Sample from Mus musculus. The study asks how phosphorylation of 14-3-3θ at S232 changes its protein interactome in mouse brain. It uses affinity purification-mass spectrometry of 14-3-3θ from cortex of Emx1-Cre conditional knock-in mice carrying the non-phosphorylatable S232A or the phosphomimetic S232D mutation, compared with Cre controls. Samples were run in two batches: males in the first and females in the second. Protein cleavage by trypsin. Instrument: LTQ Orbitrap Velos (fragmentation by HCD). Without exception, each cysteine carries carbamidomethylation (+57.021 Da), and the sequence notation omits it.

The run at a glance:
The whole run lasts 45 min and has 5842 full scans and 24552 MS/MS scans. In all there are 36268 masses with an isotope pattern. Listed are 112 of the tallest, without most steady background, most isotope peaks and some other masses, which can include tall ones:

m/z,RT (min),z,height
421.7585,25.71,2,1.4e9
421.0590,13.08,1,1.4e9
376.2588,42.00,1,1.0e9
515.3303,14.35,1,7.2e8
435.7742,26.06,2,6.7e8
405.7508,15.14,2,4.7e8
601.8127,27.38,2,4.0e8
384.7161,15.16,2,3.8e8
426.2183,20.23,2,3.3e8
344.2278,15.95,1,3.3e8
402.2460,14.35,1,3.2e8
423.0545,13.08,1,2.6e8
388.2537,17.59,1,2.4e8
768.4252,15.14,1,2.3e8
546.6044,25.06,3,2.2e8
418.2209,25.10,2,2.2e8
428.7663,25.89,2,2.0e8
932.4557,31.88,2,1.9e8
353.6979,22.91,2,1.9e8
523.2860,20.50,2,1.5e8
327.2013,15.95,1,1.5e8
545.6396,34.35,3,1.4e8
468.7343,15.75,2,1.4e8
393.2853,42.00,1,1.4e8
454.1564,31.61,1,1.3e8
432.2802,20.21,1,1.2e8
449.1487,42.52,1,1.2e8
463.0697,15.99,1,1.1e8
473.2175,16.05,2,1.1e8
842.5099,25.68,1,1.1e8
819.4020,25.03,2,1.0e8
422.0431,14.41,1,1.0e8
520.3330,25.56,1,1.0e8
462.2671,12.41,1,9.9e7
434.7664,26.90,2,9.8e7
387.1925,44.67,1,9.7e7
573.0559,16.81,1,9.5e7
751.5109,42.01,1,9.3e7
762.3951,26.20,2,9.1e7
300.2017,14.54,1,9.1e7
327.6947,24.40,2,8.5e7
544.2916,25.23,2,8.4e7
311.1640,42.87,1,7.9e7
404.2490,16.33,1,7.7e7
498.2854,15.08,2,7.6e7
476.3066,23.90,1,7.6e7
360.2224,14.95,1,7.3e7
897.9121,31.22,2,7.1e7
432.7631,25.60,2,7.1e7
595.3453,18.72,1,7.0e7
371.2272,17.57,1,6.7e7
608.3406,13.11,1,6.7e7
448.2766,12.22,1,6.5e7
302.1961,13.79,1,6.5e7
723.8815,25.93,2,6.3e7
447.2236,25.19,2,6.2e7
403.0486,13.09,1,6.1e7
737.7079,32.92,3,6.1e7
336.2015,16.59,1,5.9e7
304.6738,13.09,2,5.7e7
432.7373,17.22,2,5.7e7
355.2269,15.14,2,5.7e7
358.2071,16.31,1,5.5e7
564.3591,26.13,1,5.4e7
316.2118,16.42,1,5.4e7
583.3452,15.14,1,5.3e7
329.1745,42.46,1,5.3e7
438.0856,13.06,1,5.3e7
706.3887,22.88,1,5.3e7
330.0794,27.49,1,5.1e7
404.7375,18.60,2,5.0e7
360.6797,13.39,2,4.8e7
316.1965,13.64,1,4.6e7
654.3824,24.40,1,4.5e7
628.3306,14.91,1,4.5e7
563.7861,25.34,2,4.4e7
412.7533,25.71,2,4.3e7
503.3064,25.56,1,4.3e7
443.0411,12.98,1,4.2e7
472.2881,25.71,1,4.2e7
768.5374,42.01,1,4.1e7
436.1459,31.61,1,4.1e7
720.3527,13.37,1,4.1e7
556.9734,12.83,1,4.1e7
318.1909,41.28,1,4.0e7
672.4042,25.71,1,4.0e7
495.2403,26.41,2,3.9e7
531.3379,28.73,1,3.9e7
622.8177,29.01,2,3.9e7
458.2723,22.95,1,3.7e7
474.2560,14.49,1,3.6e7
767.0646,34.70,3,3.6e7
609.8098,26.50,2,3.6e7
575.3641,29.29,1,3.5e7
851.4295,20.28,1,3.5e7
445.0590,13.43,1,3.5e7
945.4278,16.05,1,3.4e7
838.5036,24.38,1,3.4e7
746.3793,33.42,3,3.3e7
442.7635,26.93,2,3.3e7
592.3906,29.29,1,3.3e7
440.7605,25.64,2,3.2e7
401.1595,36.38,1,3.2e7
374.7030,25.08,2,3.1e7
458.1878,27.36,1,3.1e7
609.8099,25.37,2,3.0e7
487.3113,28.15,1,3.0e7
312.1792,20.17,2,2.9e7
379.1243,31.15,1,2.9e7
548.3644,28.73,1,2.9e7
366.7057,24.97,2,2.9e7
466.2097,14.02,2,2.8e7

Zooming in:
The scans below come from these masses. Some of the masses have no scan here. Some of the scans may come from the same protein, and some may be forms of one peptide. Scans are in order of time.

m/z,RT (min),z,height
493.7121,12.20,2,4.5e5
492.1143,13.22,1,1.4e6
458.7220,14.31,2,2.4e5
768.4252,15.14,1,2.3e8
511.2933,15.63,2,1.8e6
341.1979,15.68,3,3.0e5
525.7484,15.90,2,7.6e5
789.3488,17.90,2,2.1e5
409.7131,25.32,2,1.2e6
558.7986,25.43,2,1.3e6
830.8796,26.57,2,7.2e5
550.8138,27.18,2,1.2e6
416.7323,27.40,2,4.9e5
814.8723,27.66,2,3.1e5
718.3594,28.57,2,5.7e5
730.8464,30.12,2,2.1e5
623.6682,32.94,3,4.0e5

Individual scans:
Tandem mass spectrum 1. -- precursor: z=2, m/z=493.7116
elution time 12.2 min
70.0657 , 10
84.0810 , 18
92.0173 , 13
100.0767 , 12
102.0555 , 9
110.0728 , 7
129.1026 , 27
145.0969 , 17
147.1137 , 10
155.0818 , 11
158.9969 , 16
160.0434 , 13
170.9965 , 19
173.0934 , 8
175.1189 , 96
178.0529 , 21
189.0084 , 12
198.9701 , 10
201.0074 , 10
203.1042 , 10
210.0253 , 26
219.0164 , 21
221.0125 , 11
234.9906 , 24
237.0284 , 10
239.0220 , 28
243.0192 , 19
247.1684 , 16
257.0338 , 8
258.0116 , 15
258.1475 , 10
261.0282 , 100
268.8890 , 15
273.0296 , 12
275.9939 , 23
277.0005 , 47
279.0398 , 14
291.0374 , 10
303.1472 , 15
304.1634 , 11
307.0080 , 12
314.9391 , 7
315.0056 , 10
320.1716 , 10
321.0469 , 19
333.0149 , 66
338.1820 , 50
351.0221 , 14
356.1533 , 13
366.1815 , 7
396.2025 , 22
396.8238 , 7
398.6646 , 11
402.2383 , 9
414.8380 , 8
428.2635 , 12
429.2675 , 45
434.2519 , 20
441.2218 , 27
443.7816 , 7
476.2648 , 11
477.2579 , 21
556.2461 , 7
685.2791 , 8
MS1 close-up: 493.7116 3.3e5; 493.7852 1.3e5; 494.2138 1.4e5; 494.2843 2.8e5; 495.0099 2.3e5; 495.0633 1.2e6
First choice: ATEEDHER
Reliability: high, 99%
Interpreted peaks:
70.0657 , 10 <?>
84.0810 , 18 <?>
92.0173 , 13 <?>
100.0767 , 12 <?>
102.0555 , 9 <immonium E>
110.0728 , 7 <immonium H>
129.1026 , 27 <?>
145.0969 , 17 <a2>
147.1137 , 10 <?>
155.0818 , 11 <b2-H2O>
158.9969 , 16 <?>
160.0434 , 13 <?>
170.9965 , 19 <?>
173.0934 , 8 <b2>
175.1189 , 96 <y1>
178.0529 , 21 <?>
189.0084 , 12 <?>
198.9701 , 10 <?>
201.0074 , 10 <?>
203.1042 , 10 <?>
210.0253 , 26 <?>
219.0164 , 21 <?>
221.0125 , 11 <?>
234.9906 , 24 <?>
237.0284 , 10 <?>
239.0220 , 28 <?>
243.0192 , 19 <?>
247.1684 , 16 <?>
257.0338 , 8 <?>
258.0116 , 15 <?>
258.1475 , 10 <?>
261.0282 , 100 <?>
268.8890 , 15 <?>
273.0296 , 12 <?>
275.9939 , 23 <?>
277.0005 , 47 <?>
279.0398 , 14 <?>
291.0374 , 10 <?>
303.1472 , 15 <?>
304.1634 , 11 <y2>
307.0080 , 12 <?>
314.9391 , 7 <?>
315.0056 , 10 <?>
320.1716 , 10 <?>
321.0469 , 19 <?>
333.0149 , 66 <?>
338.1820 , 50 <?>
351.0221 , 14 <?>
356.1533 , 13 <?>
366.1815 , 7 <?>
396.2025 , 22 <?>
396.8238 , 7 <?>
398.6646 , 11 <y6-H2O++>
402.2383 , 9 <?>
414.8380 , 8 <?>
428.2635 , 12 <?>
429.2675 , 45 <?>
434.2519 , 20 <?>
441.2218 , 27 <y3>
443.7816 , 7 <?>
476.2648 , 11 <?>
477.2579 , 21 <?>
556.2461 , 7 <y4>
685.2791 , 8 <y5>

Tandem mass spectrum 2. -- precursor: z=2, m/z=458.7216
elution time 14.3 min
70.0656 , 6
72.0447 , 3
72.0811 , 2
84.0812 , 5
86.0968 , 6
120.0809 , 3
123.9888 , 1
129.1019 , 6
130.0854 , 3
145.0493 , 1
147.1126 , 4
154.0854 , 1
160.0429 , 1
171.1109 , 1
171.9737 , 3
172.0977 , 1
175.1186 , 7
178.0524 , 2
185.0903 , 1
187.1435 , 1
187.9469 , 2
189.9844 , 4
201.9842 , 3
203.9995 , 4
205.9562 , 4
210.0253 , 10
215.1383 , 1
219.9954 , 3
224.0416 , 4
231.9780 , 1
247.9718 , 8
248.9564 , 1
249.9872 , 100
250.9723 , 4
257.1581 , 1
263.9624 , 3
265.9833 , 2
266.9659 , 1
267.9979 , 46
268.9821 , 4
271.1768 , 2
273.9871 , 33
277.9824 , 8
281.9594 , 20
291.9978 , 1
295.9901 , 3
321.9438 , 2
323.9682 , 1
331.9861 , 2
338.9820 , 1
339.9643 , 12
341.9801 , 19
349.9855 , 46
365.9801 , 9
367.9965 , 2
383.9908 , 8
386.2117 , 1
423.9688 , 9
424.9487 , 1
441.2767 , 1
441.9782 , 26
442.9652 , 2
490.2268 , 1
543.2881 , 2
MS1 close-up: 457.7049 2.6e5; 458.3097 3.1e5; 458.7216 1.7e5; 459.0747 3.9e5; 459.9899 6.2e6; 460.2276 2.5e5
First choice: ITPDEEGR
Reliability: fairly high, 85%
Interpreted peaks:
70.0656 , 6 <immonium P>
72.0447 , 3 <?>
72.0811 , 2 <?>
84.0812 , 5 <?>
86.0968 , 6 <immonium L/I>
120.0809 , 3 <?>
123.9888 , 1 <?>
129.1019 , 6 <?>
130.0854 , 3 <?>
145.0493 , 1 <?>
147.1126 , 4 <?>
154.0854 , 1 <?>
160.0429 , 1 <?>
171.1109 , 1 <?>
171.9737 , 3 <?>
172.0977 , 1 <?>
175.1186 , 7 <y1>
178.0524 , 2 <?>
185.0903 , 1 <?>
187.1435 , 1 <a2>
187.9469 , 2 <?>
189.9844 , 4 <?>
201.9842 , 3 <?>
203.9995 , 4 <?>
205.9562 , 4 <?>
210.0253 , 10 <?>
215.1383 , 1 <b2>
219.9954 , 3 <?>
224.0416 , 4 <?>
231.9780 , 1 <?>
247.9718 , 8 <?>
248.9564 , 1 <?>
249.9872 , 100 <?>
250.9723 , 4 <?>
257.1581 , 1 <?>
263.9624 , 3 <?>
265.9833 , 2 <?>
266.9659 , 1 <?>
267.9979 , 46 <?>
268.9821 , 4 <?>
271.1768 , 2 <?>
273.9871 , 33 <?>
277.9824 , 8 <?>
281.9594 , 20 <?>
291.9978 , 1 <?>
295.9901 , 3 <?>
321.9438 , 2 <?>
323.9682 , 1 <?>
331.9861 , 2 <?>
338.9820 , 1 <?>
339.9643 , 12 <?>
341.9801 , 19 <?>
349.9855 , 46 <?>
365.9801 , 9 <?>
367.9965 , 2 <?>
383.9908 , 8 <?>
386.2117 , 1 <?>
423.9688 , 9 <?>
424.9487 , 1 <?>
441.2767 , 1 <?>
441.9782 , 26 <?>
442.9652 , 2 <?>
490.2268 , 1 <y4>
543.2881 , 2 <?>

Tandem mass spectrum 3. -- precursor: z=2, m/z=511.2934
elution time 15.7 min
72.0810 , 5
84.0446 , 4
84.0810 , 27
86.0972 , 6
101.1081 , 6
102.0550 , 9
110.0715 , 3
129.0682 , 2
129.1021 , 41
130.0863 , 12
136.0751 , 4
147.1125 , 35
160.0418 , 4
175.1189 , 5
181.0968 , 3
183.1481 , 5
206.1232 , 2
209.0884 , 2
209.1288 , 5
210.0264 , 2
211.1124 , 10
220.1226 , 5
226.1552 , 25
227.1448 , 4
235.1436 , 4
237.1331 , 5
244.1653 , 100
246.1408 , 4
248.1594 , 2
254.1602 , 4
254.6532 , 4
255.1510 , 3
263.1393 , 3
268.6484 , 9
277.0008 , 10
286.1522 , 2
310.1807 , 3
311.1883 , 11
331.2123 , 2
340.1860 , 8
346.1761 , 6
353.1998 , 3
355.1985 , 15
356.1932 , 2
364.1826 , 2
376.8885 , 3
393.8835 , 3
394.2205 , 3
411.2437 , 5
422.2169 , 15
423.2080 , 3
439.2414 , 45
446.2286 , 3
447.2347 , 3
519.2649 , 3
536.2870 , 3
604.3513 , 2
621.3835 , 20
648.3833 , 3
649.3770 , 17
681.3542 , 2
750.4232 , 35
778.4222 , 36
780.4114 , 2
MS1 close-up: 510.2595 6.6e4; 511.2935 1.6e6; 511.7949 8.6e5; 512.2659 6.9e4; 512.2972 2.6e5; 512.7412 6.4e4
First choice: (+26)-ARGQPLEPK
Reliability: fairly high, 85%
Interpreted peaks:
72.0810 , 5 <?>
84.0446 , 4 <immonium E-H2O>
84.0810 , 27 <immonium K-NH3>
86.0972 , 6 <immonium L/I>
101.1081 , 6 <immonium K>
102.0550 , 9 <immonium E>
110.0715 , 3 <?>
129.0682 , 2 <?>
129.1021 , 41 <y1-H2O>
130.0863 , 12 <y1-NH3>
136.0751 , 4 <?>
147.1125 , 35 <y1>
160.0418 , 4 <?>
175.1189 , 5 <?>
181.0968 , 3 <?>
183.1481 , 5 <?>
206.1232 , 2 <?>
209.0884 , 2 <?>
209.1288 , 5 <?>
210.0264 , 2 <?>
211.1124 , 10 <?>
220.1226 , 5 <b4++>
226.1552 , 25 <y2-H2O>
227.1448 , 4 <?>
235.1436 , 4 <?>
237.1331 , 5 <b2-NH3>
244.1653 , 100 <y2>
246.1408 , 4 <?>
248.1594 , 2 <?>
254.1602 , 4 <b2>
254.6532 , 4 <?>
255.1510 , 3 <?>
263.1393 , 3 <?>
268.6484 , 9 <b5++>
277.0008 , 10 <?>
286.1522 , 2 <?>
310.1807 , 3 <?>
311.1883 , 11 <b3>
331.2123 , 2 <?>
340.1860 , 8 <internal-PLE>
346.1761 , 6 <?>
353.1998 , 3 <?>
355.1985 , 15 <y3-H2O>
356.1932 , 2 <?>
364.1826 , 2 <?>
376.8885 , 3 <?>
393.8835 , 3 <?>
394.2205 , 3 <?>
411.2437 , 5 <a4>
422.2169 , 15 <b4-NH3>
423.2080 , 3 <?>
439.2414 , 45 <b4>
446.2286 , 3 <?>
447.2347 , 3 <?>
519.2649 , 3 <b5-NH3>
536.2870 , 3 <b5>
604.3513 , 2 <?>
621.3835 , 20 <a6>
648.3833 , 3 <?>
649.3770 , 17 <b6>
681.3542 , 2 <?>
750.4232 , 35 <y7-H2O>
778.4222 , 36 <b7>
780.4114 , 2 <?>

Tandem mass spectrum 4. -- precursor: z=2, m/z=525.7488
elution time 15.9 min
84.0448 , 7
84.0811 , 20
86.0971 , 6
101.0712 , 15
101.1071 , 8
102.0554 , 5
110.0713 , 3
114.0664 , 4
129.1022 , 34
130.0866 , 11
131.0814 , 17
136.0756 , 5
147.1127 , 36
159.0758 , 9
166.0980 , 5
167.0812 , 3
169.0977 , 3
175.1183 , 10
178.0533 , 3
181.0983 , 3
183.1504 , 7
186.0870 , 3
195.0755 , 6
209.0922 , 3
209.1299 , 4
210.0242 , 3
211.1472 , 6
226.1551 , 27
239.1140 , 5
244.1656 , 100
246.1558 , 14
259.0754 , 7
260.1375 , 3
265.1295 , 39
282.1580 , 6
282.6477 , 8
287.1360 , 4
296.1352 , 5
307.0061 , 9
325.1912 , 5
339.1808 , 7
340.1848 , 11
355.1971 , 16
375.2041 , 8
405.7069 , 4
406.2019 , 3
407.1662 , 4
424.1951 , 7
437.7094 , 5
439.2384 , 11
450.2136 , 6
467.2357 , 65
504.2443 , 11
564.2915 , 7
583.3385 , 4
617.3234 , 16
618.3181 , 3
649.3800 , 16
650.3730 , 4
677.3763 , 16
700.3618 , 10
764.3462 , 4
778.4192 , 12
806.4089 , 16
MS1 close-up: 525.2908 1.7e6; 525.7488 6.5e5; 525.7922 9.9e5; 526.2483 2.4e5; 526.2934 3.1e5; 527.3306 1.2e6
First choice: SAQM(ox)LEEAR
Reliability: fairly high, 90%
Interpreted peaks:
84.0448 , 7 <immonium E-H2O>
84.0811 , 20 <?>
86.0971 , 6 <immonium L/I>
101.0712 , 15 <immonium Q>
101.1071 , 8 <?>
102.0554 , 5 <immonium E>
110.0713 , 3 <?>
114.0664 , 4 <?>
129.1022 , 34 <?>
130.0866 , 11 <?>
131.0814 , 17 <a2>
136.0756 , 5 <?>
147.1127 , 36 <?>
159.0758 , 9 <b2>
166.0980 , 5 <?>
167.0812 , 3 <?>
169.0977 , 3 <?>
175.1183 , 10 <y1>
178.0533 , 3 <?>
181.0983 , 3 <?>
183.1504 , 7 <?>
186.0870 , 3 <?>
195.0755 , 6 <?>
209.0922 , 3 <?>
209.1299 , 4 <?>
210.0242 , 3 <?>
211.1472 , 6 <?>
226.1551 , 27 <?>
239.1140 , 5 <?>
244.1656 , 100 <?>
246.1558 , 14 <y2>
259.0754 , 7 <?>
260.1375 , 3 <?>
265.1295 , 39 <?>
282.1580 , 6 <?>
282.6477 , 8 <?>
287.1360 , 4 <b3>
296.1352 , 5 <?>
307.0061 , 9 <?>
325.1912 , 5 <?>
339.1808 , 7 <?>
340.1848 , 11 <?>
355.1971 , 16 <?>
375.2041 , 8 <y3>
405.7069 , 4 <?>
406.2019 , 3 <?>
407.1662 , 4 <?>
424.1951 , 7 <?>
437.7094 , 5 <y7-H2O++>
439.2384 , 11 <?>
450.2136 , 6 <?>
467.2357 , 65 <?>
504.2443 , 11 <y4>
564.2915 , 7 <?>
583.3385 , 4 <?>
617.3234 , 16 <y5>
618.3181 , 3 <?>
649.3800 , 16 <?>
650.3730 , 4 <?>
677.3763 , 16 <?>
700.3618 , 10 <y6-CH4SO>
764.3462 , 4 <y6>
778.4192 , 12 <?>
806.4089 , 16 <?>

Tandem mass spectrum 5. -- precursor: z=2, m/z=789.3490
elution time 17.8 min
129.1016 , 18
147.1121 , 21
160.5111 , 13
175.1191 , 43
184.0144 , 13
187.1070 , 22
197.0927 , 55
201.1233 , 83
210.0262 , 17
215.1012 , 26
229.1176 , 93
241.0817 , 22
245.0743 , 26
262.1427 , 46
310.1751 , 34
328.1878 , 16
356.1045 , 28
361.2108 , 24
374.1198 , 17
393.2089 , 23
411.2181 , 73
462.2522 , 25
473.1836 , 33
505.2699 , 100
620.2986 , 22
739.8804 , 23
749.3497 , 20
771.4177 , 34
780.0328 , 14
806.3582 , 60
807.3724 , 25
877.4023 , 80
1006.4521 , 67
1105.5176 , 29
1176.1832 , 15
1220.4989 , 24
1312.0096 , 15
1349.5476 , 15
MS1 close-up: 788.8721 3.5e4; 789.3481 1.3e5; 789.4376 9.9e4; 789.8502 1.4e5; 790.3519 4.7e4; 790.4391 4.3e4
First choice: VEEDVEAGEDSGVSR
Reliability: high, 99%
Interpreted peaks:
129.1016 , 18 <?>
147.1121 , 21 <?>
160.5111 , 13 <?>
175.1191 , 43 <y1>
184.0144 , 13 <?>
187.1070 , 22 <internal-VS>
197.0927 , 55 <?>
201.1233 , 83 <a2>
210.0262 , 17 <?>
215.1012 , 26 <internal-DV>
229.1176 , 93 <b2>
241.0817 , 22 <?>
245.0743 , 26 <internal-ED>
262.1427 , 46 <?>
310.1751 , 34 <?>
328.1878 , 16 <?>
356.1045 , 28 <?>
361.2108 , 24 <?>
374.1198 , 17 <internal-EED>
393.2089 , 23 <?>
411.2181 , 73 <?>
462.2522 , 25 <?>
473.1836 , 33 <b4>
505.2699 , 100 <y5>
620.2986 , 22 <y6>
739.8804 , 23 <?>
749.3497 , 20 <y7>
771.4177 , 34 <?>
780.0328 , 14 <?>
806.3582 , 60 <y8>
807.3724 , 25 <?>
877.4023 , 80 <y9>
1006.4521 , 67 <y10>
1105.5176 , 29 <y11>
1176.1832 , 15 <?>
1220.4989 , 24 <?>
1312.0096 , 15 <?>
1349.5476 , 15 <?>

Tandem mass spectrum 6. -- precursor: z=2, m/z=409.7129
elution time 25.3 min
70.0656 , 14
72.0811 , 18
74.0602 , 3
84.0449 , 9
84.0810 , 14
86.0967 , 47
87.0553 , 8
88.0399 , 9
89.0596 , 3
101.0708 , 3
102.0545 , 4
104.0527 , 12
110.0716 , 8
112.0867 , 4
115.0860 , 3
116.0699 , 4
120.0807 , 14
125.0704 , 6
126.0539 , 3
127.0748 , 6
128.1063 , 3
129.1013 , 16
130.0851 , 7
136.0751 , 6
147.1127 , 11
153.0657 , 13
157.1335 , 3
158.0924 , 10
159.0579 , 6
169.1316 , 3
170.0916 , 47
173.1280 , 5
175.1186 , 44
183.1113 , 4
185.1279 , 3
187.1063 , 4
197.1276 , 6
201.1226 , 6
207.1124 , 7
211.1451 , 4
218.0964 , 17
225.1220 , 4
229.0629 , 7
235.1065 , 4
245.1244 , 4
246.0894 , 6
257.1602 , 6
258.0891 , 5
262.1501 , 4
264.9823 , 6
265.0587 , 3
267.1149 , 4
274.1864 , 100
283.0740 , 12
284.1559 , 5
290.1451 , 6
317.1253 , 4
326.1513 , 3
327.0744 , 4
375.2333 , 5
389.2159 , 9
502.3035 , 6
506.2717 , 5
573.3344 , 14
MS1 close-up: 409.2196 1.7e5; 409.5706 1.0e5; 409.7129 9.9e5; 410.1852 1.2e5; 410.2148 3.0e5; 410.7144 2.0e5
First choice: NMALDVR
Reliability: high, 98%
Interpreted peaks:
70.0656 , 14 <?>
72.0811 , 18 <immonium V>
74.0602 , 3 <?>
84.0449 , 9 <?>
84.0810 , 14 <?>
86.0967 , 47 <immonium L/I>
87.0553 , 8 <a1>
88.0399 , 9 <immonium D>
89.0596 , 3 <?>
101.0708 , 3 <?>
102.0545 , 4 <?>
104.0527 , 12 <immonium M>
110.0716 , 8 <?>
112.0867 , 4 <immonium R-NH3>
115.0860 , 3 <?>
116.0699 , 4 <?>
120.0807 , 14 <?>
125.0704 , 6 <?>
126.0539 , 3 <?>
127.0748 , 6 <?>
128.1063 , 3 <?>
129.1013 , 16 <?>
130.0851 , 7 <?>
136.0751 , 6 <?>
147.1127 , 11 <?>
153.0657 , 13 <?>
157.1335 , 3 <internal-AL-CO>
158.0924 , 10 <y1-NH3>
159.0579 , 6 <?>
169.1316 , 3 <?>
170.0916 , 47 <?>
173.1280 , 5 <?>
175.1186 , 44 <y1>
183.1113 , 4 <?>
185.1279 , 3 <internal-AL>
187.1063 , 4 <?>
197.1276 , 6 <?>
201.1226 , 6 <?>
207.1124 , 7 <?>
211.1451 , 4 <?>
218.0964 , 17 <a2>
225.1220 , 4 <?>
229.0629 , 7 <b2-NH3>
235.1065 , 4 <?>
245.1244 , 4 <?>
246.0894 , 6 <b2>
257.1602 , 6 <y2-NH3>
258.0891 , 5 <?>
262.1501 , 4 <?>
264.9823 , 6 <?>
265.0587 , 3 <?>
267.1149 , 4 <?>
274.1864 , 100 <y2>
283.0740 , 12 <?>
284.1559 , 5 <?>
290.1451 , 6 <?>
317.1253 , 4 <b3>
326.1513 , 3 <?>
327.0744 , 4 <?>
375.2333 , 5 <?>
389.2159 , 9 <y3>
502.3035 , 6 <y4>
506.2717 , 5 <?>
573.3344 , 14 <y5>

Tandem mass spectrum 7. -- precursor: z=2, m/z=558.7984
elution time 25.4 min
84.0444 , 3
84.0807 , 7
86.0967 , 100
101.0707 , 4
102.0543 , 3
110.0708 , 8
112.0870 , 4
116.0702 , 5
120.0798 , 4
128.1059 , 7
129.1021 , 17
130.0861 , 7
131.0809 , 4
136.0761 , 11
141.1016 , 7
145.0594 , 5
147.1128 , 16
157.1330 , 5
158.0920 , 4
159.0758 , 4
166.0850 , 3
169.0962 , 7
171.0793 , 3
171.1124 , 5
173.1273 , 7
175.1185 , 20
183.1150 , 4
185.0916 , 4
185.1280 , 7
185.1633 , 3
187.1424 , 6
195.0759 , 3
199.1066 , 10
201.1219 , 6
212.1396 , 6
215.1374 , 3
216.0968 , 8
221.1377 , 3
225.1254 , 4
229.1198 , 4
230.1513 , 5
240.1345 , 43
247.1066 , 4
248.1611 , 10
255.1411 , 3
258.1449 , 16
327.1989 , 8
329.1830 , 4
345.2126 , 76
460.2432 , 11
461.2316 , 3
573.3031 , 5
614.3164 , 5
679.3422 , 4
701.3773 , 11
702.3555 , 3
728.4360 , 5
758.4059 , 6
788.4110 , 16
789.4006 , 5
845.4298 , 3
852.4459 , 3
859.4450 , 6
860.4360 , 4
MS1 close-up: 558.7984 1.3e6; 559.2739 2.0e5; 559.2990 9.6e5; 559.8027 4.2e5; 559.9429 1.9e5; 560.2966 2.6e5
First choice: GSLASGALDPTK
Reliability: high, 99%
Interpreted peaks:
84.0444 , 3 <?>
84.0807 , 7 <immonium K-NH3>
86.0967 , 100 <immonium L/I>
101.0707 , 4 <?>
102.0543 , 3 <?>
110.0708 , 8 <?>
112.0870 , 4 <?>
116.0702 , 5 <?>
120.0798 , 4 <?>
128.1059 , 7 <?>
129.1021 , 17 <y1-H2O>
130.0861 , 7 <y1-NH3>
131.0809 , 4 <internal-AS-CO>
136.0761 , 11 <?>
141.1016 , 7 <?>
145.0594 , 5 <b2>
147.1128 , 16 <y1>
157.1330 , 5 <internal-LA-CO>
158.0920 , 4 <?>
159.0758 , 4 <internal-AS>
166.0850 , 3 <?>
169.0962 , 7 <?>
171.0793 , 3 <?>
171.1124 , 5 <internal-PT-CO>
173.1273 , 7 <internal-SL-CO>
175.1185 , 20 <?>
183.1150 , 4 <?>
185.0916 , 4 <?>
185.1280 , 7 <internal-LA>
185.1633 , 3 <?>
187.1424 , 6 <?>
195.0759 , 3 <?>
199.1066 , 10 <internal-PT>
201.1219 , 6 <internal-SL>
212.1396 , 6 <?>
215.1374 , 3 <?>
216.0968 , 8 <internal-ASG>
221.1377 , 3 <?>
225.1254 , 4 <?>
229.1198 , 4 <internal-LD>
230.1513 , 5 <a3>
240.1345 , 43 <b3-H2O>
247.1066 , 4 <?>
248.1611 , 10 <y2>
255.1411 , 3 <?>
258.1449 , 16 <b3>
327.1989 , 8 <y3-H2O>
329.1830 , 4 <b4>
345.2126 , 76 <y3>
460.2432 , 11 <y4>
461.2316 , 3 <?>
573.3031 , 5 <?>
614.3164 , 5 <?>
679.3422 , 4 <?>
701.3773 , 11 <y7>
702.3555 , 3 <?>
728.4360 , 5 <?>
758.4059 , 6 <?>
788.4110 , 16 <y8>
789.4006 , 5 <?>
845.4298 , 3 <?>
852.4459 , 3 <?>
859.4450 , 6 <y9>
860.4360 , 4 <?>

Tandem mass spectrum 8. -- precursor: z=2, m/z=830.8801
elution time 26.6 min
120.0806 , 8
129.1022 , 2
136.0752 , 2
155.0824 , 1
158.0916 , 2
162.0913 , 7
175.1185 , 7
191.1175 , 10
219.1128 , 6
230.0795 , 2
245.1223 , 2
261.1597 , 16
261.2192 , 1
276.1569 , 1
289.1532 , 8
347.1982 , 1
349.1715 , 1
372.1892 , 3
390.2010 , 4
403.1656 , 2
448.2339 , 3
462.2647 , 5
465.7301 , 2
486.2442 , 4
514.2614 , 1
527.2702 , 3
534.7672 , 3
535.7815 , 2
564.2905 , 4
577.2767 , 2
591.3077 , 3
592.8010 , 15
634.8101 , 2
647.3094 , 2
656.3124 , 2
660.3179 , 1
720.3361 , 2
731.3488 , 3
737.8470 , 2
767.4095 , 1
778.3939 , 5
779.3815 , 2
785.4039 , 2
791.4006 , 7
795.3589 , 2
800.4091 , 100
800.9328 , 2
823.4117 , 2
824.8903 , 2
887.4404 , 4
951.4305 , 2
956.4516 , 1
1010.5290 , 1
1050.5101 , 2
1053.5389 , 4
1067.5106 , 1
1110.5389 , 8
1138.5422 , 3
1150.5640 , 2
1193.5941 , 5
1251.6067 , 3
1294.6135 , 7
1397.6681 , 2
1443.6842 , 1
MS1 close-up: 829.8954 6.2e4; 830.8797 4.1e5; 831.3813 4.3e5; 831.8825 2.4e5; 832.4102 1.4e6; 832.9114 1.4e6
First choice: AFVDNYGVAM(ox)ETAEK
Reliability: fairly high, 90%
Interpreted peaks:
120.0806 , 8 <immonium F>
129.1022 , 2 <y1-H2O>
136.0752 , 2 <immonium Y>
155.0824 , 1 <?>
158.0916 , 2 <?>
162.0913 , 7 <?>
175.1185 , 7 <?>
191.1175 , 10 <a2>
219.1128 , 6 <b2>
230.0795 , 2 <?>
245.1223 , 2 <?>
261.1597 , 16 <?>
261.2192 , 1 <?>
276.1569 , 1 <y2>
289.1532 , 8 <?>
347.1982 , 1 <y3>
349.1715 , 1 <?>
372.1892 , 3 <?>
390.2010 , 4 <?>
403.1656 , 2 <?>
448.2339 , 3 <y4>
462.2647 , 5 <?>
465.7301 , 2 <?>
486.2442 , 4 <?>
514.2614 , 1 <?>
527.2702 , 3 <?>
534.7672 , 3 <?>
535.7815 , 2 <?>
564.2905 , 4 <?>
577.2767 , 2 <y5>
591.3077 , 3 <?>
592.8010 , 15 <?>
634.8101 , 2 <?>
647.3094 , 2 <?>
656.3124 , 2 <?>
660.3179 , 1 <y6-CH4SO>
720.3361 , 2 <?>
731.3488 , 3 <?>
737.8470 , 2 <?>
767.4095 , 1 <?>
778.3939 , 5 <?>
779.3815 , 2 <?>
785.4039 , 2 <?>
791.4006 , 7 <?>
795.3589 , 2 <y7>
800.4091 , 100 <?>
800.9328 , 2 <?>
823.4117 , 2 <?>
824.8903 , 2 <?>
887.4404 , 4 <y9-CH4SO>
951.4305 , 2 <y9>
956.4516 , 1 <?>
1010.5290 , 1 <?>
1050.5101 , 2 <y10-CH4SO>
1053.5389 , 4 <?>
1067.5106 , 1 <?>
1110.5389 , 8 <?>
1138.5422 , 3 <?>
1150.5640 , 2 <?>
1193.5941 , 5 <?>
1251.6067 , 3 <?>
1294.6135 , 7 <?>
1397.6681 , 2 <?>
1443.6842 , 1 <?>

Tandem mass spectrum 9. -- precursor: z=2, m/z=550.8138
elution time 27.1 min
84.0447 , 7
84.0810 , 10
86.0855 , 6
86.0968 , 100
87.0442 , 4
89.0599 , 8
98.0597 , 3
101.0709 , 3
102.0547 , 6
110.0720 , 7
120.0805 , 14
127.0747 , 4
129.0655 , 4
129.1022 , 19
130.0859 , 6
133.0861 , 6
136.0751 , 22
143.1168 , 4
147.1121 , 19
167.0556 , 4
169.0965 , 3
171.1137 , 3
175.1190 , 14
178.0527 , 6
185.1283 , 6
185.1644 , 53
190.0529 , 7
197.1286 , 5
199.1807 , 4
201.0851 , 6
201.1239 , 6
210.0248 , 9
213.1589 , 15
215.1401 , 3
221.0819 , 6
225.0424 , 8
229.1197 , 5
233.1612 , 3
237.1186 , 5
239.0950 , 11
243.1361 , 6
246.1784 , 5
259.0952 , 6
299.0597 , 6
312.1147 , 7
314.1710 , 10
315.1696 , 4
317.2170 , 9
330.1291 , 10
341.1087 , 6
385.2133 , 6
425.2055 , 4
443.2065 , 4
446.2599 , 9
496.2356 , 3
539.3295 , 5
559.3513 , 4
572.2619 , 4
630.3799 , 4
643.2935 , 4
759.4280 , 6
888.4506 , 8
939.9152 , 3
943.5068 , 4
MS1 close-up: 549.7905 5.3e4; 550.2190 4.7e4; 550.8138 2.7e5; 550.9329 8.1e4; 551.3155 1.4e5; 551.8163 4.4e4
First choice: IVEEALEAVK
Reliability: high, 99%
Interpreted peaks:
84.0447 , 7 <immonium E-H2O>
84.0810 , 10 <immonium K-NH3>
86.0855 , 6 <?>
86.0968 , 100 <immonium L/I>
87.0442 , 4 <?>
89.0599 , 8 <?>
98.0597 , 3 <?>
101.0709 , 3 <?>
102.0547 , 6 <immonium E>
110.0720 , 7 <?>
120.0805 , 14 <?>
127.0747 , 4 <?>
129.0655 , 4 <?>
129.1022 , 19 <y1-H2O>
130.0859 , 6 <y1-NH3>
133.0861 , 6 <?>
136.0751 , 22 <?>
143.1168 , 4 <internal-AV-CO>
147.1121 , 19 <y1>
167.0556 , 4 <?>
169.0965 , 3 <?>
171.1137 , 3 <internal-AV>
175.1190 , 14 <?>
178.0527 , 6 <?>
185.1283 , 6 <internal-AL>
185.1644 , 53 <a2>
190.0529 , 7 <?>
197.1286 , 5 <?>
199.1807 , 4 <?>
201.0851 , 6 <internal-EA>
201.1239 , 6 <?>
210.0248 , 9 <?>
213.1589 , 15 <b2>
215.1401 , 3 <?>
221.0819 , 6 <?>
225.0424 , 8 <?>
229.1197 , 5 <?>
233.1612 , 3 <?>
237.1186 , 5 <?>
239.0950 , 11 <?>
243.1361 , 6 <?>
246.1784 , 5 <y2>
259.0952 , 6 <?>
299.0597 , 6 <?>
312.1147 , 7 <?>
314.1710 , 10 <internal-EAL>
315.1696 , 4 <?>
317.2170 , 9 <y3>
330.1291 , 10 <internal-EEA>
341.1087 , 6 <?>
385.2133 , 6 <?>
425.2055 , 4 <?>
443.2065 , 4 <?>
446.2599 , 9 <y4>
496.2356 , 3 <?>
539.3295 , 5 <?>
559.3513 , 4 <?>
572.2619 , 4 <?>
630.3799 , 4 <y6>
643.2935 , 4 <?>
759.4280 , 6 <y7>
888.4506 , 8 <?>
939.9152 , 3 <?>
943.5068 , 4 <?>

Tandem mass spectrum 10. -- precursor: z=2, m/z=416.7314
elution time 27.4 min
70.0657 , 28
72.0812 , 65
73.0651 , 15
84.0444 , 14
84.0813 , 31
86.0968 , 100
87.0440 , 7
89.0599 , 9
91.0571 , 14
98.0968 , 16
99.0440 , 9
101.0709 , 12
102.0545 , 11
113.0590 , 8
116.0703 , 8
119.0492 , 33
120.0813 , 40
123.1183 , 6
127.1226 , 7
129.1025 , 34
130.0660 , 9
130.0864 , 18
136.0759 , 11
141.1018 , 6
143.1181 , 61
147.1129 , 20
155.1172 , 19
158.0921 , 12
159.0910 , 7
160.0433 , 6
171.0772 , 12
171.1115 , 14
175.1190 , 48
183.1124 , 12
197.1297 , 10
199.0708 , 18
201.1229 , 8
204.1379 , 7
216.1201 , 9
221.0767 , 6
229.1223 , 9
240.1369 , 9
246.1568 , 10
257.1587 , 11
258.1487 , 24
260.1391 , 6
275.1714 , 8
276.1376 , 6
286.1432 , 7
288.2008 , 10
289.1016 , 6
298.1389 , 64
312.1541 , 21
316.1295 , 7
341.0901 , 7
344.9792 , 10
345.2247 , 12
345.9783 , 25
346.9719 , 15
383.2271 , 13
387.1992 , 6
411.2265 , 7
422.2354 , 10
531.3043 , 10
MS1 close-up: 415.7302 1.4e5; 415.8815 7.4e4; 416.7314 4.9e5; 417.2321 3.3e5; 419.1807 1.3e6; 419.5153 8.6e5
First choice: (+26)-VGDLFQK
Reliability: fairly high, 85%
Interpreted peaks:
70.0657 , 28 <?>
72.0812 , 65 <immonium V>
73.0651 , 15 <?>
84.0444 , 14 <immonium Q-NH3>
84.0813 , 31 <immonium K-NH3>
86.0968 , 100 <immonium L/I>
87.0440 , 7 <?>
89.0599 , 9 <?>
91.0571 , 14 <?>
98.0968 , 16 <a1>
99.0440 , 9 <?>
101.0709 , 12 <immonium Q>
102.0545 , 11 <?>
113.0590 , 8 <?>
116.0703 , 8 <?>
119.0492 , 33 <?>
120.0813 , 40 <immonium F>
123.1183 , 6 <?>
127.1226 , 7 <?>
129.1025 , 34 <y1-H2O>
130.0660 , 9 <?>
130.0864 , 18 <y1-NH3>
136.0759 , 11 <?>
141.1018 , 6 <?>
143.1181 , 61 <?>
147.1129 , 20 <y1>
155.1172 , 19 <a2>
158.0921 , 12 <?>
159.0910 , 7 <?>
160.0433 , 6 <?>
171.0772 , 12 <?>
171.1115 , 14 <?>
175.1190 , 48 <?>
183.1124 , 12 <b2>
197.1297 , 10 <?>
199.0708 , 18 <?>
201.1229 , 8 <?>
204.1379 , 7 <?>
216.1201 , 9 <?>
221.0767 , 6 <?>
229.1223 , 9 <?>
240.1369 , 9 <?>
246.1568 , 10 <?>
257.1587 , 11 <y2-H2O>
258.1487 , 24 <y2-NH3>
260.1391 , 6 <?>
275.1714 , 8 <y2>
276.1376 , 6 <?>
286.1432 , 7 <?>
288.2008 , 10 <?>
289.1016 , 6 <?>
298.1389 , 64 <b3>
312.1541 , 21 <?>
316.1295 , 7 <?>
341.0901 , 7 <?>
344.9792 , 10 <?>
345.2247 , 12 <?>
345.9783 , 25 <?>
346.9719 , 15 <?>
383.2271 , 13 <a4>
387.1992 , 6 <?>
411.2265 , 7 <b4>
422.2354 , 10 <y3>
531.3043 , 10 <?>

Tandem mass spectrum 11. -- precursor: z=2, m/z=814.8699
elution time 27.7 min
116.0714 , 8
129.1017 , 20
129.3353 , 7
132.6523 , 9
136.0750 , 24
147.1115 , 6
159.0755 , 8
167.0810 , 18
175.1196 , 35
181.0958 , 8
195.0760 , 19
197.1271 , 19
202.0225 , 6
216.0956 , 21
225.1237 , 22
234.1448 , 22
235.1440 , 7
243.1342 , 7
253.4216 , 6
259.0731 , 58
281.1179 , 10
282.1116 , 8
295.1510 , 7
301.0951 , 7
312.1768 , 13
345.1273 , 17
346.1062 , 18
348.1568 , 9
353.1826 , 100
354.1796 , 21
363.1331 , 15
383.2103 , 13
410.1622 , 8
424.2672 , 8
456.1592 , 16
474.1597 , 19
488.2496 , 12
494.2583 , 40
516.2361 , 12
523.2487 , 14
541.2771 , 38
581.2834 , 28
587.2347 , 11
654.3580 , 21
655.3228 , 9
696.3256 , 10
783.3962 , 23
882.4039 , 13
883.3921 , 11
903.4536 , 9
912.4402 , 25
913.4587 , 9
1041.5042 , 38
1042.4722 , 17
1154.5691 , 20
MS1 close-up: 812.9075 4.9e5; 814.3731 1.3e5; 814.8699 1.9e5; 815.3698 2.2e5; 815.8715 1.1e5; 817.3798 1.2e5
First choice: (pyro)-QLQYCASVDSPYSK
Reliability: high, 99%
Interpreted peaks:
116.0714 , 8 <?>
129.1017 , 20 <y1-H2O>
129.3353 , 7 <?>
132.6523 , 9 <?>
136.0750 , 24 <immonium Y>
147.1115 , 6 <y1>
159.0755 , 8 <?>
167.0810 , 18 <?>
175.1196 , 35 <?>
181.0958 , 8 <?>
195.0760 , 19 <?>
197.1271 , 19 <a2>
202.0225 , 6 <?>
216.0956 , 21 <?>
225.1237 , 22 <b2>
234.1448 , 22 <y2>
235.1440 , 7 <?>
243.1342 , 7 <?>
253.4216 , 6 <?>
259.0731 , 58 <?>
281.1179 , 10 <?>
282.1116 , 8 <?>
295.1510 , 7 <?>
301.0951 , 7 <?>
312.1768 , 13 <?>
345.1273 , 17 <?>
346.1062 , 18 <?>
348.1568 , 9 <?>
353.1826 , 100 <b3>
354.1796 , 21 <?>
363.1331 , 15 <?>
383.2103 , 13 <?>
410.1622 , 8 <?>
424.2672 , 8 <?>
456.1592 , 16 <?>
474.1597 , 19 <?>
488.2496 , 12 <a4>
494.2583 , 40 <y4>
516.2361 , 12 <b4>
523.2487 , 14 <?>
541.2771 , 38 <?>
581.2834 , 28 <y5>
587.2347 , 11 <?>
654.3580 , 21 <?>
655.3228 , 9 <?>
696.3256 , 10 <y6>
783.3962 , 23 <?>
882.4039 , 13 <y8>
883.3921 , 11 <?>
903.4536 , 9 <?>
912.4402 , 25 <?>
913.4587 , 9 <?>
1041.5042 , 38 <?>
1042.4722 , 17 <?>
1154.5691 , 20 <?>

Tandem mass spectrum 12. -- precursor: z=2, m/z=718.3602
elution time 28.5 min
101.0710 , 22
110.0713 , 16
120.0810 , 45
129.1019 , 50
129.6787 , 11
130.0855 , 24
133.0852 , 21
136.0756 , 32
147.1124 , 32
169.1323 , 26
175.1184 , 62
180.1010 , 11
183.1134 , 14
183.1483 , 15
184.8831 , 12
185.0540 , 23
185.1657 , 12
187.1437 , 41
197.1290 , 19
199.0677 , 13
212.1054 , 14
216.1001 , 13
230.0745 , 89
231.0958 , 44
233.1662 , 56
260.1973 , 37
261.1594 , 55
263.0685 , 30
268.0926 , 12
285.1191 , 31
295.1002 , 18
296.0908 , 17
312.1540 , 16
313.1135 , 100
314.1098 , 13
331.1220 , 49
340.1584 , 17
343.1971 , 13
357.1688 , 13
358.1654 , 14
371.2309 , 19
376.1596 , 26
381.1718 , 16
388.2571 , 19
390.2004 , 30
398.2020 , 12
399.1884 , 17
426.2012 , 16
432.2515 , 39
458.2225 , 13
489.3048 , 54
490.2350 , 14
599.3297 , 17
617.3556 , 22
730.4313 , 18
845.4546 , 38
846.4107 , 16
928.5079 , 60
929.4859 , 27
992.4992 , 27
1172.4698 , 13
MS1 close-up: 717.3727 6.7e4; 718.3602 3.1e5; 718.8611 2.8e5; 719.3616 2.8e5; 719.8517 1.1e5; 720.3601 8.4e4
First choice: DNTIM(ox)DLQTQLK
Reliability: high, 99%
Interpreted peaks:
101.0710 , 22 <immonium Q>
110.0713 , 16 <?>
120.0810 , 45 <?>
129.1019 , 50 <y1-H2O>
129.6787 , 11 <?>
130.0855 , 24 <y1-NH3>
133.0852 , 21 <?>
136.0756 , 32 <?>
147.1124 , 32 <y1>
169.1323 , 26 <?>
175.1184 , 62 <?>
180.1010 , 11 <?>
183.1134 , 14 <?>
183.1483 , 15 <?>
184.8831 , 12 <?>
185.0540 , 23 <?>
185.1657 , 12 <?>
187.1437 , 41 <?>
197.1290 , 19 <?>
199.0677 , 13 <?>
212.1054 , 14 <?>
216.1001 , 13 <?>
230.0745 , 89 <b2>
231.0958 , 44 <?>
233.1662 , 56 <?>
260.1973 , 37 <y2>
261.1594 , 55 <?>
263.0685 , 30 <?>
268.0926 , 12 <?>
285.1191 , 31 <?>
295.1002 , 18 <?>
296.0908 , 17 <?>
312.1540 , 16 <?>
313.1135 , 100 <b3-H2O>
314.1098 , 13 <?>
331.1220 , 49 <b3>
340.1584 , 17 <?>
343.1971 , 13 <internal-LQT>
357.1688 , 13 <?>
358.1654 , 14 <?>
371.2309 , 19 <y3-NH3>
376.1596 , 26 <?>
381.1718 , 16 <?>
388.2571 , 19 <y3>
390.2004 , 30 <?>
398.2020 , 12 <?>
399.1884 , 17 <?>
426.2012 , 16 <b4-H2O>
432.2515 , 39 <?>
458.2225 , 13 <internal-DLQT>
489.3048 , 54 <y4>
490.2350 , 14 <?>
599.3297 , 17 <?>
617.3556 , 22 <y5>
730.4313 , 18 <y6>
845.4546 , 38 <y7>
846.4107 , 16 <?>
928.5079 , 60 <y8-CH4SO>
929.4859 , 27 <?>
992.4992 , 27 <y8>
1172.4698 , 13 <?>

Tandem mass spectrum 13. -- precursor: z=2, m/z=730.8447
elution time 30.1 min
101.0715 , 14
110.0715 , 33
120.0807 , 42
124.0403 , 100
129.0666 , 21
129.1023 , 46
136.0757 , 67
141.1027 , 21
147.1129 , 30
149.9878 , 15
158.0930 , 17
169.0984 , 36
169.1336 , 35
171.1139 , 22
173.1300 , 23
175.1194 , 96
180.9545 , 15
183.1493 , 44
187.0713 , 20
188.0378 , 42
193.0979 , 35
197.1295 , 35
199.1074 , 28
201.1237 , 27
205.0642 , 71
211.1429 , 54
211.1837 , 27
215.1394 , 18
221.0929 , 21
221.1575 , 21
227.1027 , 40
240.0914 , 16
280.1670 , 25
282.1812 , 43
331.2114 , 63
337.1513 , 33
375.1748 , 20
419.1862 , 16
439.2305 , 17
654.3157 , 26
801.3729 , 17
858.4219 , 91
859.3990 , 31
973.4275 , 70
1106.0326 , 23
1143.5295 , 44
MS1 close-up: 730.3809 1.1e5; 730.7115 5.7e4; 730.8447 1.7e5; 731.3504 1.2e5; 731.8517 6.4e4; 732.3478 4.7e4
First choice: GM(ox)LGIDGFTNYTR
Reliability: high, 99%
Interpreted peaks:
101.0715 , 14 <?>
110.0715 , 33 <?>
120.0807 , 42 <immonium F>
124.0403 , 100 <?>
129.0666 , 21 <?>
129.1023 , 46 <?>
136.0757 , 67 <immonium Y>
141.1027 , 21 <?>
147.1129 , 30 <?>
149.9878 , 15 <?>
158.0930 , 17 <y1-NH3>
169.0984 , 36 <?>
169.1336 , 35 <?>
171.1139 , 22 <?>
173.1300 , 23 <?>
175.1194 , 96 <y1>
180.9545 , 15 <?>
183.1493 , 44 <?>
187.0713 , 20 <?>
188.0378 , 42 <?>
193.0979 , 35 <?>
197.1295 , 35 <?>
199.1074 , 28 <?>
201.1237 , 27 <?>
205.0642 , 71 <b2>
211.1429 , 54 <?>
211.1837 , 27 <?>
215.1394 , 18 <?>
221.0929 , 21 <?>
221.1575 , 21 <?>
227.1027 , 40 <?>
240.0914 , 16 <?>
280.1670 , 25 <?>
282.1812 , 43 <?>
331.2114 , 63 <?>
337.1513 , 33 <?>
375.1748 , 20 <b4>
419.1862 , 16 <?>
439.2305 , 17 <y3>
654.3157 , 26 <y5>
801.3729 , 17 <?>
858.4219 , 91 <y7>
859.3990 , 31 <?>
973.4275 , 70 <y8>
1106.0326 , 23 <?>
1143.5295 , 44 <y10>

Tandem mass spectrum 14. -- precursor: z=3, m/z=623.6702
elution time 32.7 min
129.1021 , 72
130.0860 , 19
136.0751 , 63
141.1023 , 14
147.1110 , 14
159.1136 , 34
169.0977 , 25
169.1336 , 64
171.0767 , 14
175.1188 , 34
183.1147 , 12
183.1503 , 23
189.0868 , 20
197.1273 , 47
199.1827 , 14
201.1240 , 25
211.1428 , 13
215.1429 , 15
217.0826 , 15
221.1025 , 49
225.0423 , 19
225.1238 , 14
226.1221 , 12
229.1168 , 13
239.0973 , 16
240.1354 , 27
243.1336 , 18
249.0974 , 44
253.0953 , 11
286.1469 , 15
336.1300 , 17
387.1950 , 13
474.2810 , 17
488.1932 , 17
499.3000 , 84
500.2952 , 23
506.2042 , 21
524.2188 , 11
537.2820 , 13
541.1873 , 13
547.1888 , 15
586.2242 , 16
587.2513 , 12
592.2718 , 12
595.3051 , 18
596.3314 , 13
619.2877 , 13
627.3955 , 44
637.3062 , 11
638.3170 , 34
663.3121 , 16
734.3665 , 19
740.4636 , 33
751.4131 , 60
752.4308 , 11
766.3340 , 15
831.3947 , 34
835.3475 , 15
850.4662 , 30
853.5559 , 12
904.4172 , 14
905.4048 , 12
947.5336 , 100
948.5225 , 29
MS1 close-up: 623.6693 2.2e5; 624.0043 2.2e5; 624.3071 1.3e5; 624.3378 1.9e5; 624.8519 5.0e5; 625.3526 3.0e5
First choice: (pyro)-QHSSTLESYLIKPVQR
Reliability: high, 99%
Interpreted peaks:
129.1021 , 72 <?>
130.0860 , 19 <?>
136.0751 , 63 <immonium Y>
141.1023 , 14 <?>
147.1110 , 14 <?>
159.1136 , 34 <?>
169.0977 , 25 <?>
169.1336 , 64 <?>
171.0767 , 14 <?>
175.1188 , 34 <y1>
183.1147 , 12 <?>
183.1503 , 23 <?>
189.0868 , 20 <?>
197.1273 , 47 <?>
199.1827 , 14 <?>
201.1240 , 25 <?>
211.1428 , 13 <?>
215.1429 , 15 <?>
217.0826 , 15 <?>
221.1025 , 49 <a2>
225.0423 , 19 <?>
225.1238 , 14 <?>
226.1221 , 12 <?>
229.1168 , 13 <?>
239.0973 , 16 <?>
240.1354 , 27 <?>
243.1336 , 18 <?>
249.0974 , 44 <b2>
253.0953 , 11 <?>
286.1469 , 15 <y2-NH3>
336.1300 , 17 <b3>
387.1950 , 13 <?>
474.2810 , 17 <?>
488.1932 , 17 <?>
499.3000 , 84 <y4>
500.2952 , 23 <y8-NH3++>
506.2042 , 21 <b5-H2O>
524.2188 , 11 <b5>
537.2820 , 13 <?>
541.1873 , 13 <?>
547.1888 , 15 <?>
586.2242 , 16 <?>
587.2513 , 12 <?>
592.2718 , 12 <?>
595.3051 , 18 <?>
596.3314 , 13 <?>
619.2877 , 13 <b6-H2O>
627.3955 , 44 <y5>
637.3062 , 11 <b6>
638.3170 , 34 <?>
663.3121 , 16 <?>
734.3665 , 19 <b13++>
740.4636 , 33 <y6>
751.4131 , 60 <?>
752.4308 , 11 <?>
766.3340 , 15 <b7>
831.3947 , 34 <?>
835.3475 , 15 <b8-H2O>
850.4662 , 30 <?>
853.5559 , 12 <y7>
904.4172 , 14 <?>
905.4048 , 12 <?>
947.5336 , 100 <?>
948.5225 , 29 <?>

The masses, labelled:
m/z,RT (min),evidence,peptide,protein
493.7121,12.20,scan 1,ATEEDHER,Erc1
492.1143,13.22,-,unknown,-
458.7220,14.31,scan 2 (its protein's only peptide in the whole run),ITPDEEGR,Ptpn3 (rests on one peptide)
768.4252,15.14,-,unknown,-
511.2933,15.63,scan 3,(+26)-ARGQPLEPK,-
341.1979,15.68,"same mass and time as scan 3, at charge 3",(+26)-ARGQPLEPK,-
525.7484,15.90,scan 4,SAQM(ox)LEEAR,Erc1
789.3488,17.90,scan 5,VEEDVEAGEDSGVSR,Plch2
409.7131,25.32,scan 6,NMALDVR,Ctnnd2 (or a close relative)
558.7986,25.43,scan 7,GSLASGALDPTK,Bcr
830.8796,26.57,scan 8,AFVDNYGVAM(ox)ETAEK,Bcr
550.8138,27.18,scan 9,IVEEALEAVK,Ctnna2
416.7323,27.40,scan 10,(+26)-VGDLFQK,Bcr
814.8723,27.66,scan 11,(pyro)-QLQYCASVDSPYSK,Ctnnd2
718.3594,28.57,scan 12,DNTIM(ox)DLQTQLK,Erc1
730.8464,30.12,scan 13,GM(ox)LGIDGFTNYTR,Plch2
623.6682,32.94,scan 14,(pyro)-QHSSTLESYLIKPVQR,Tiam2

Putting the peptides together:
- Scans 1, 4 and 12: 3 peptides of ELKS/Rab6-interacting/CAST family member 1 (Erc1, Q99MI1). These scans cover residues 148-159, 325-332 and 811-819 of its 1120 residues.
- Scans 5 and 13: 2 peptides of 1-phosphatidylinositol 4,5-bisphosphate phosphodiesterase eta-2 (Plch2, A2AP18). These scans cover residues 372-384 and 637-651 of its 1501 residues.
- Scans 6 and 11: 2 peptides of Catenin delta-2 (Ctnnd2, O35927). These scans cover residues 502-515 and 940-946 of its 1247 residues. 1 of the peptides could also come from a close relative.
- Scans 7, 8 and 10: 3 peptides of Breakpoint cluster region protein (Bcr, Q6PAJ1). These scans cover residues 474-485, 576-582 and 592-606 of its 1270 residues.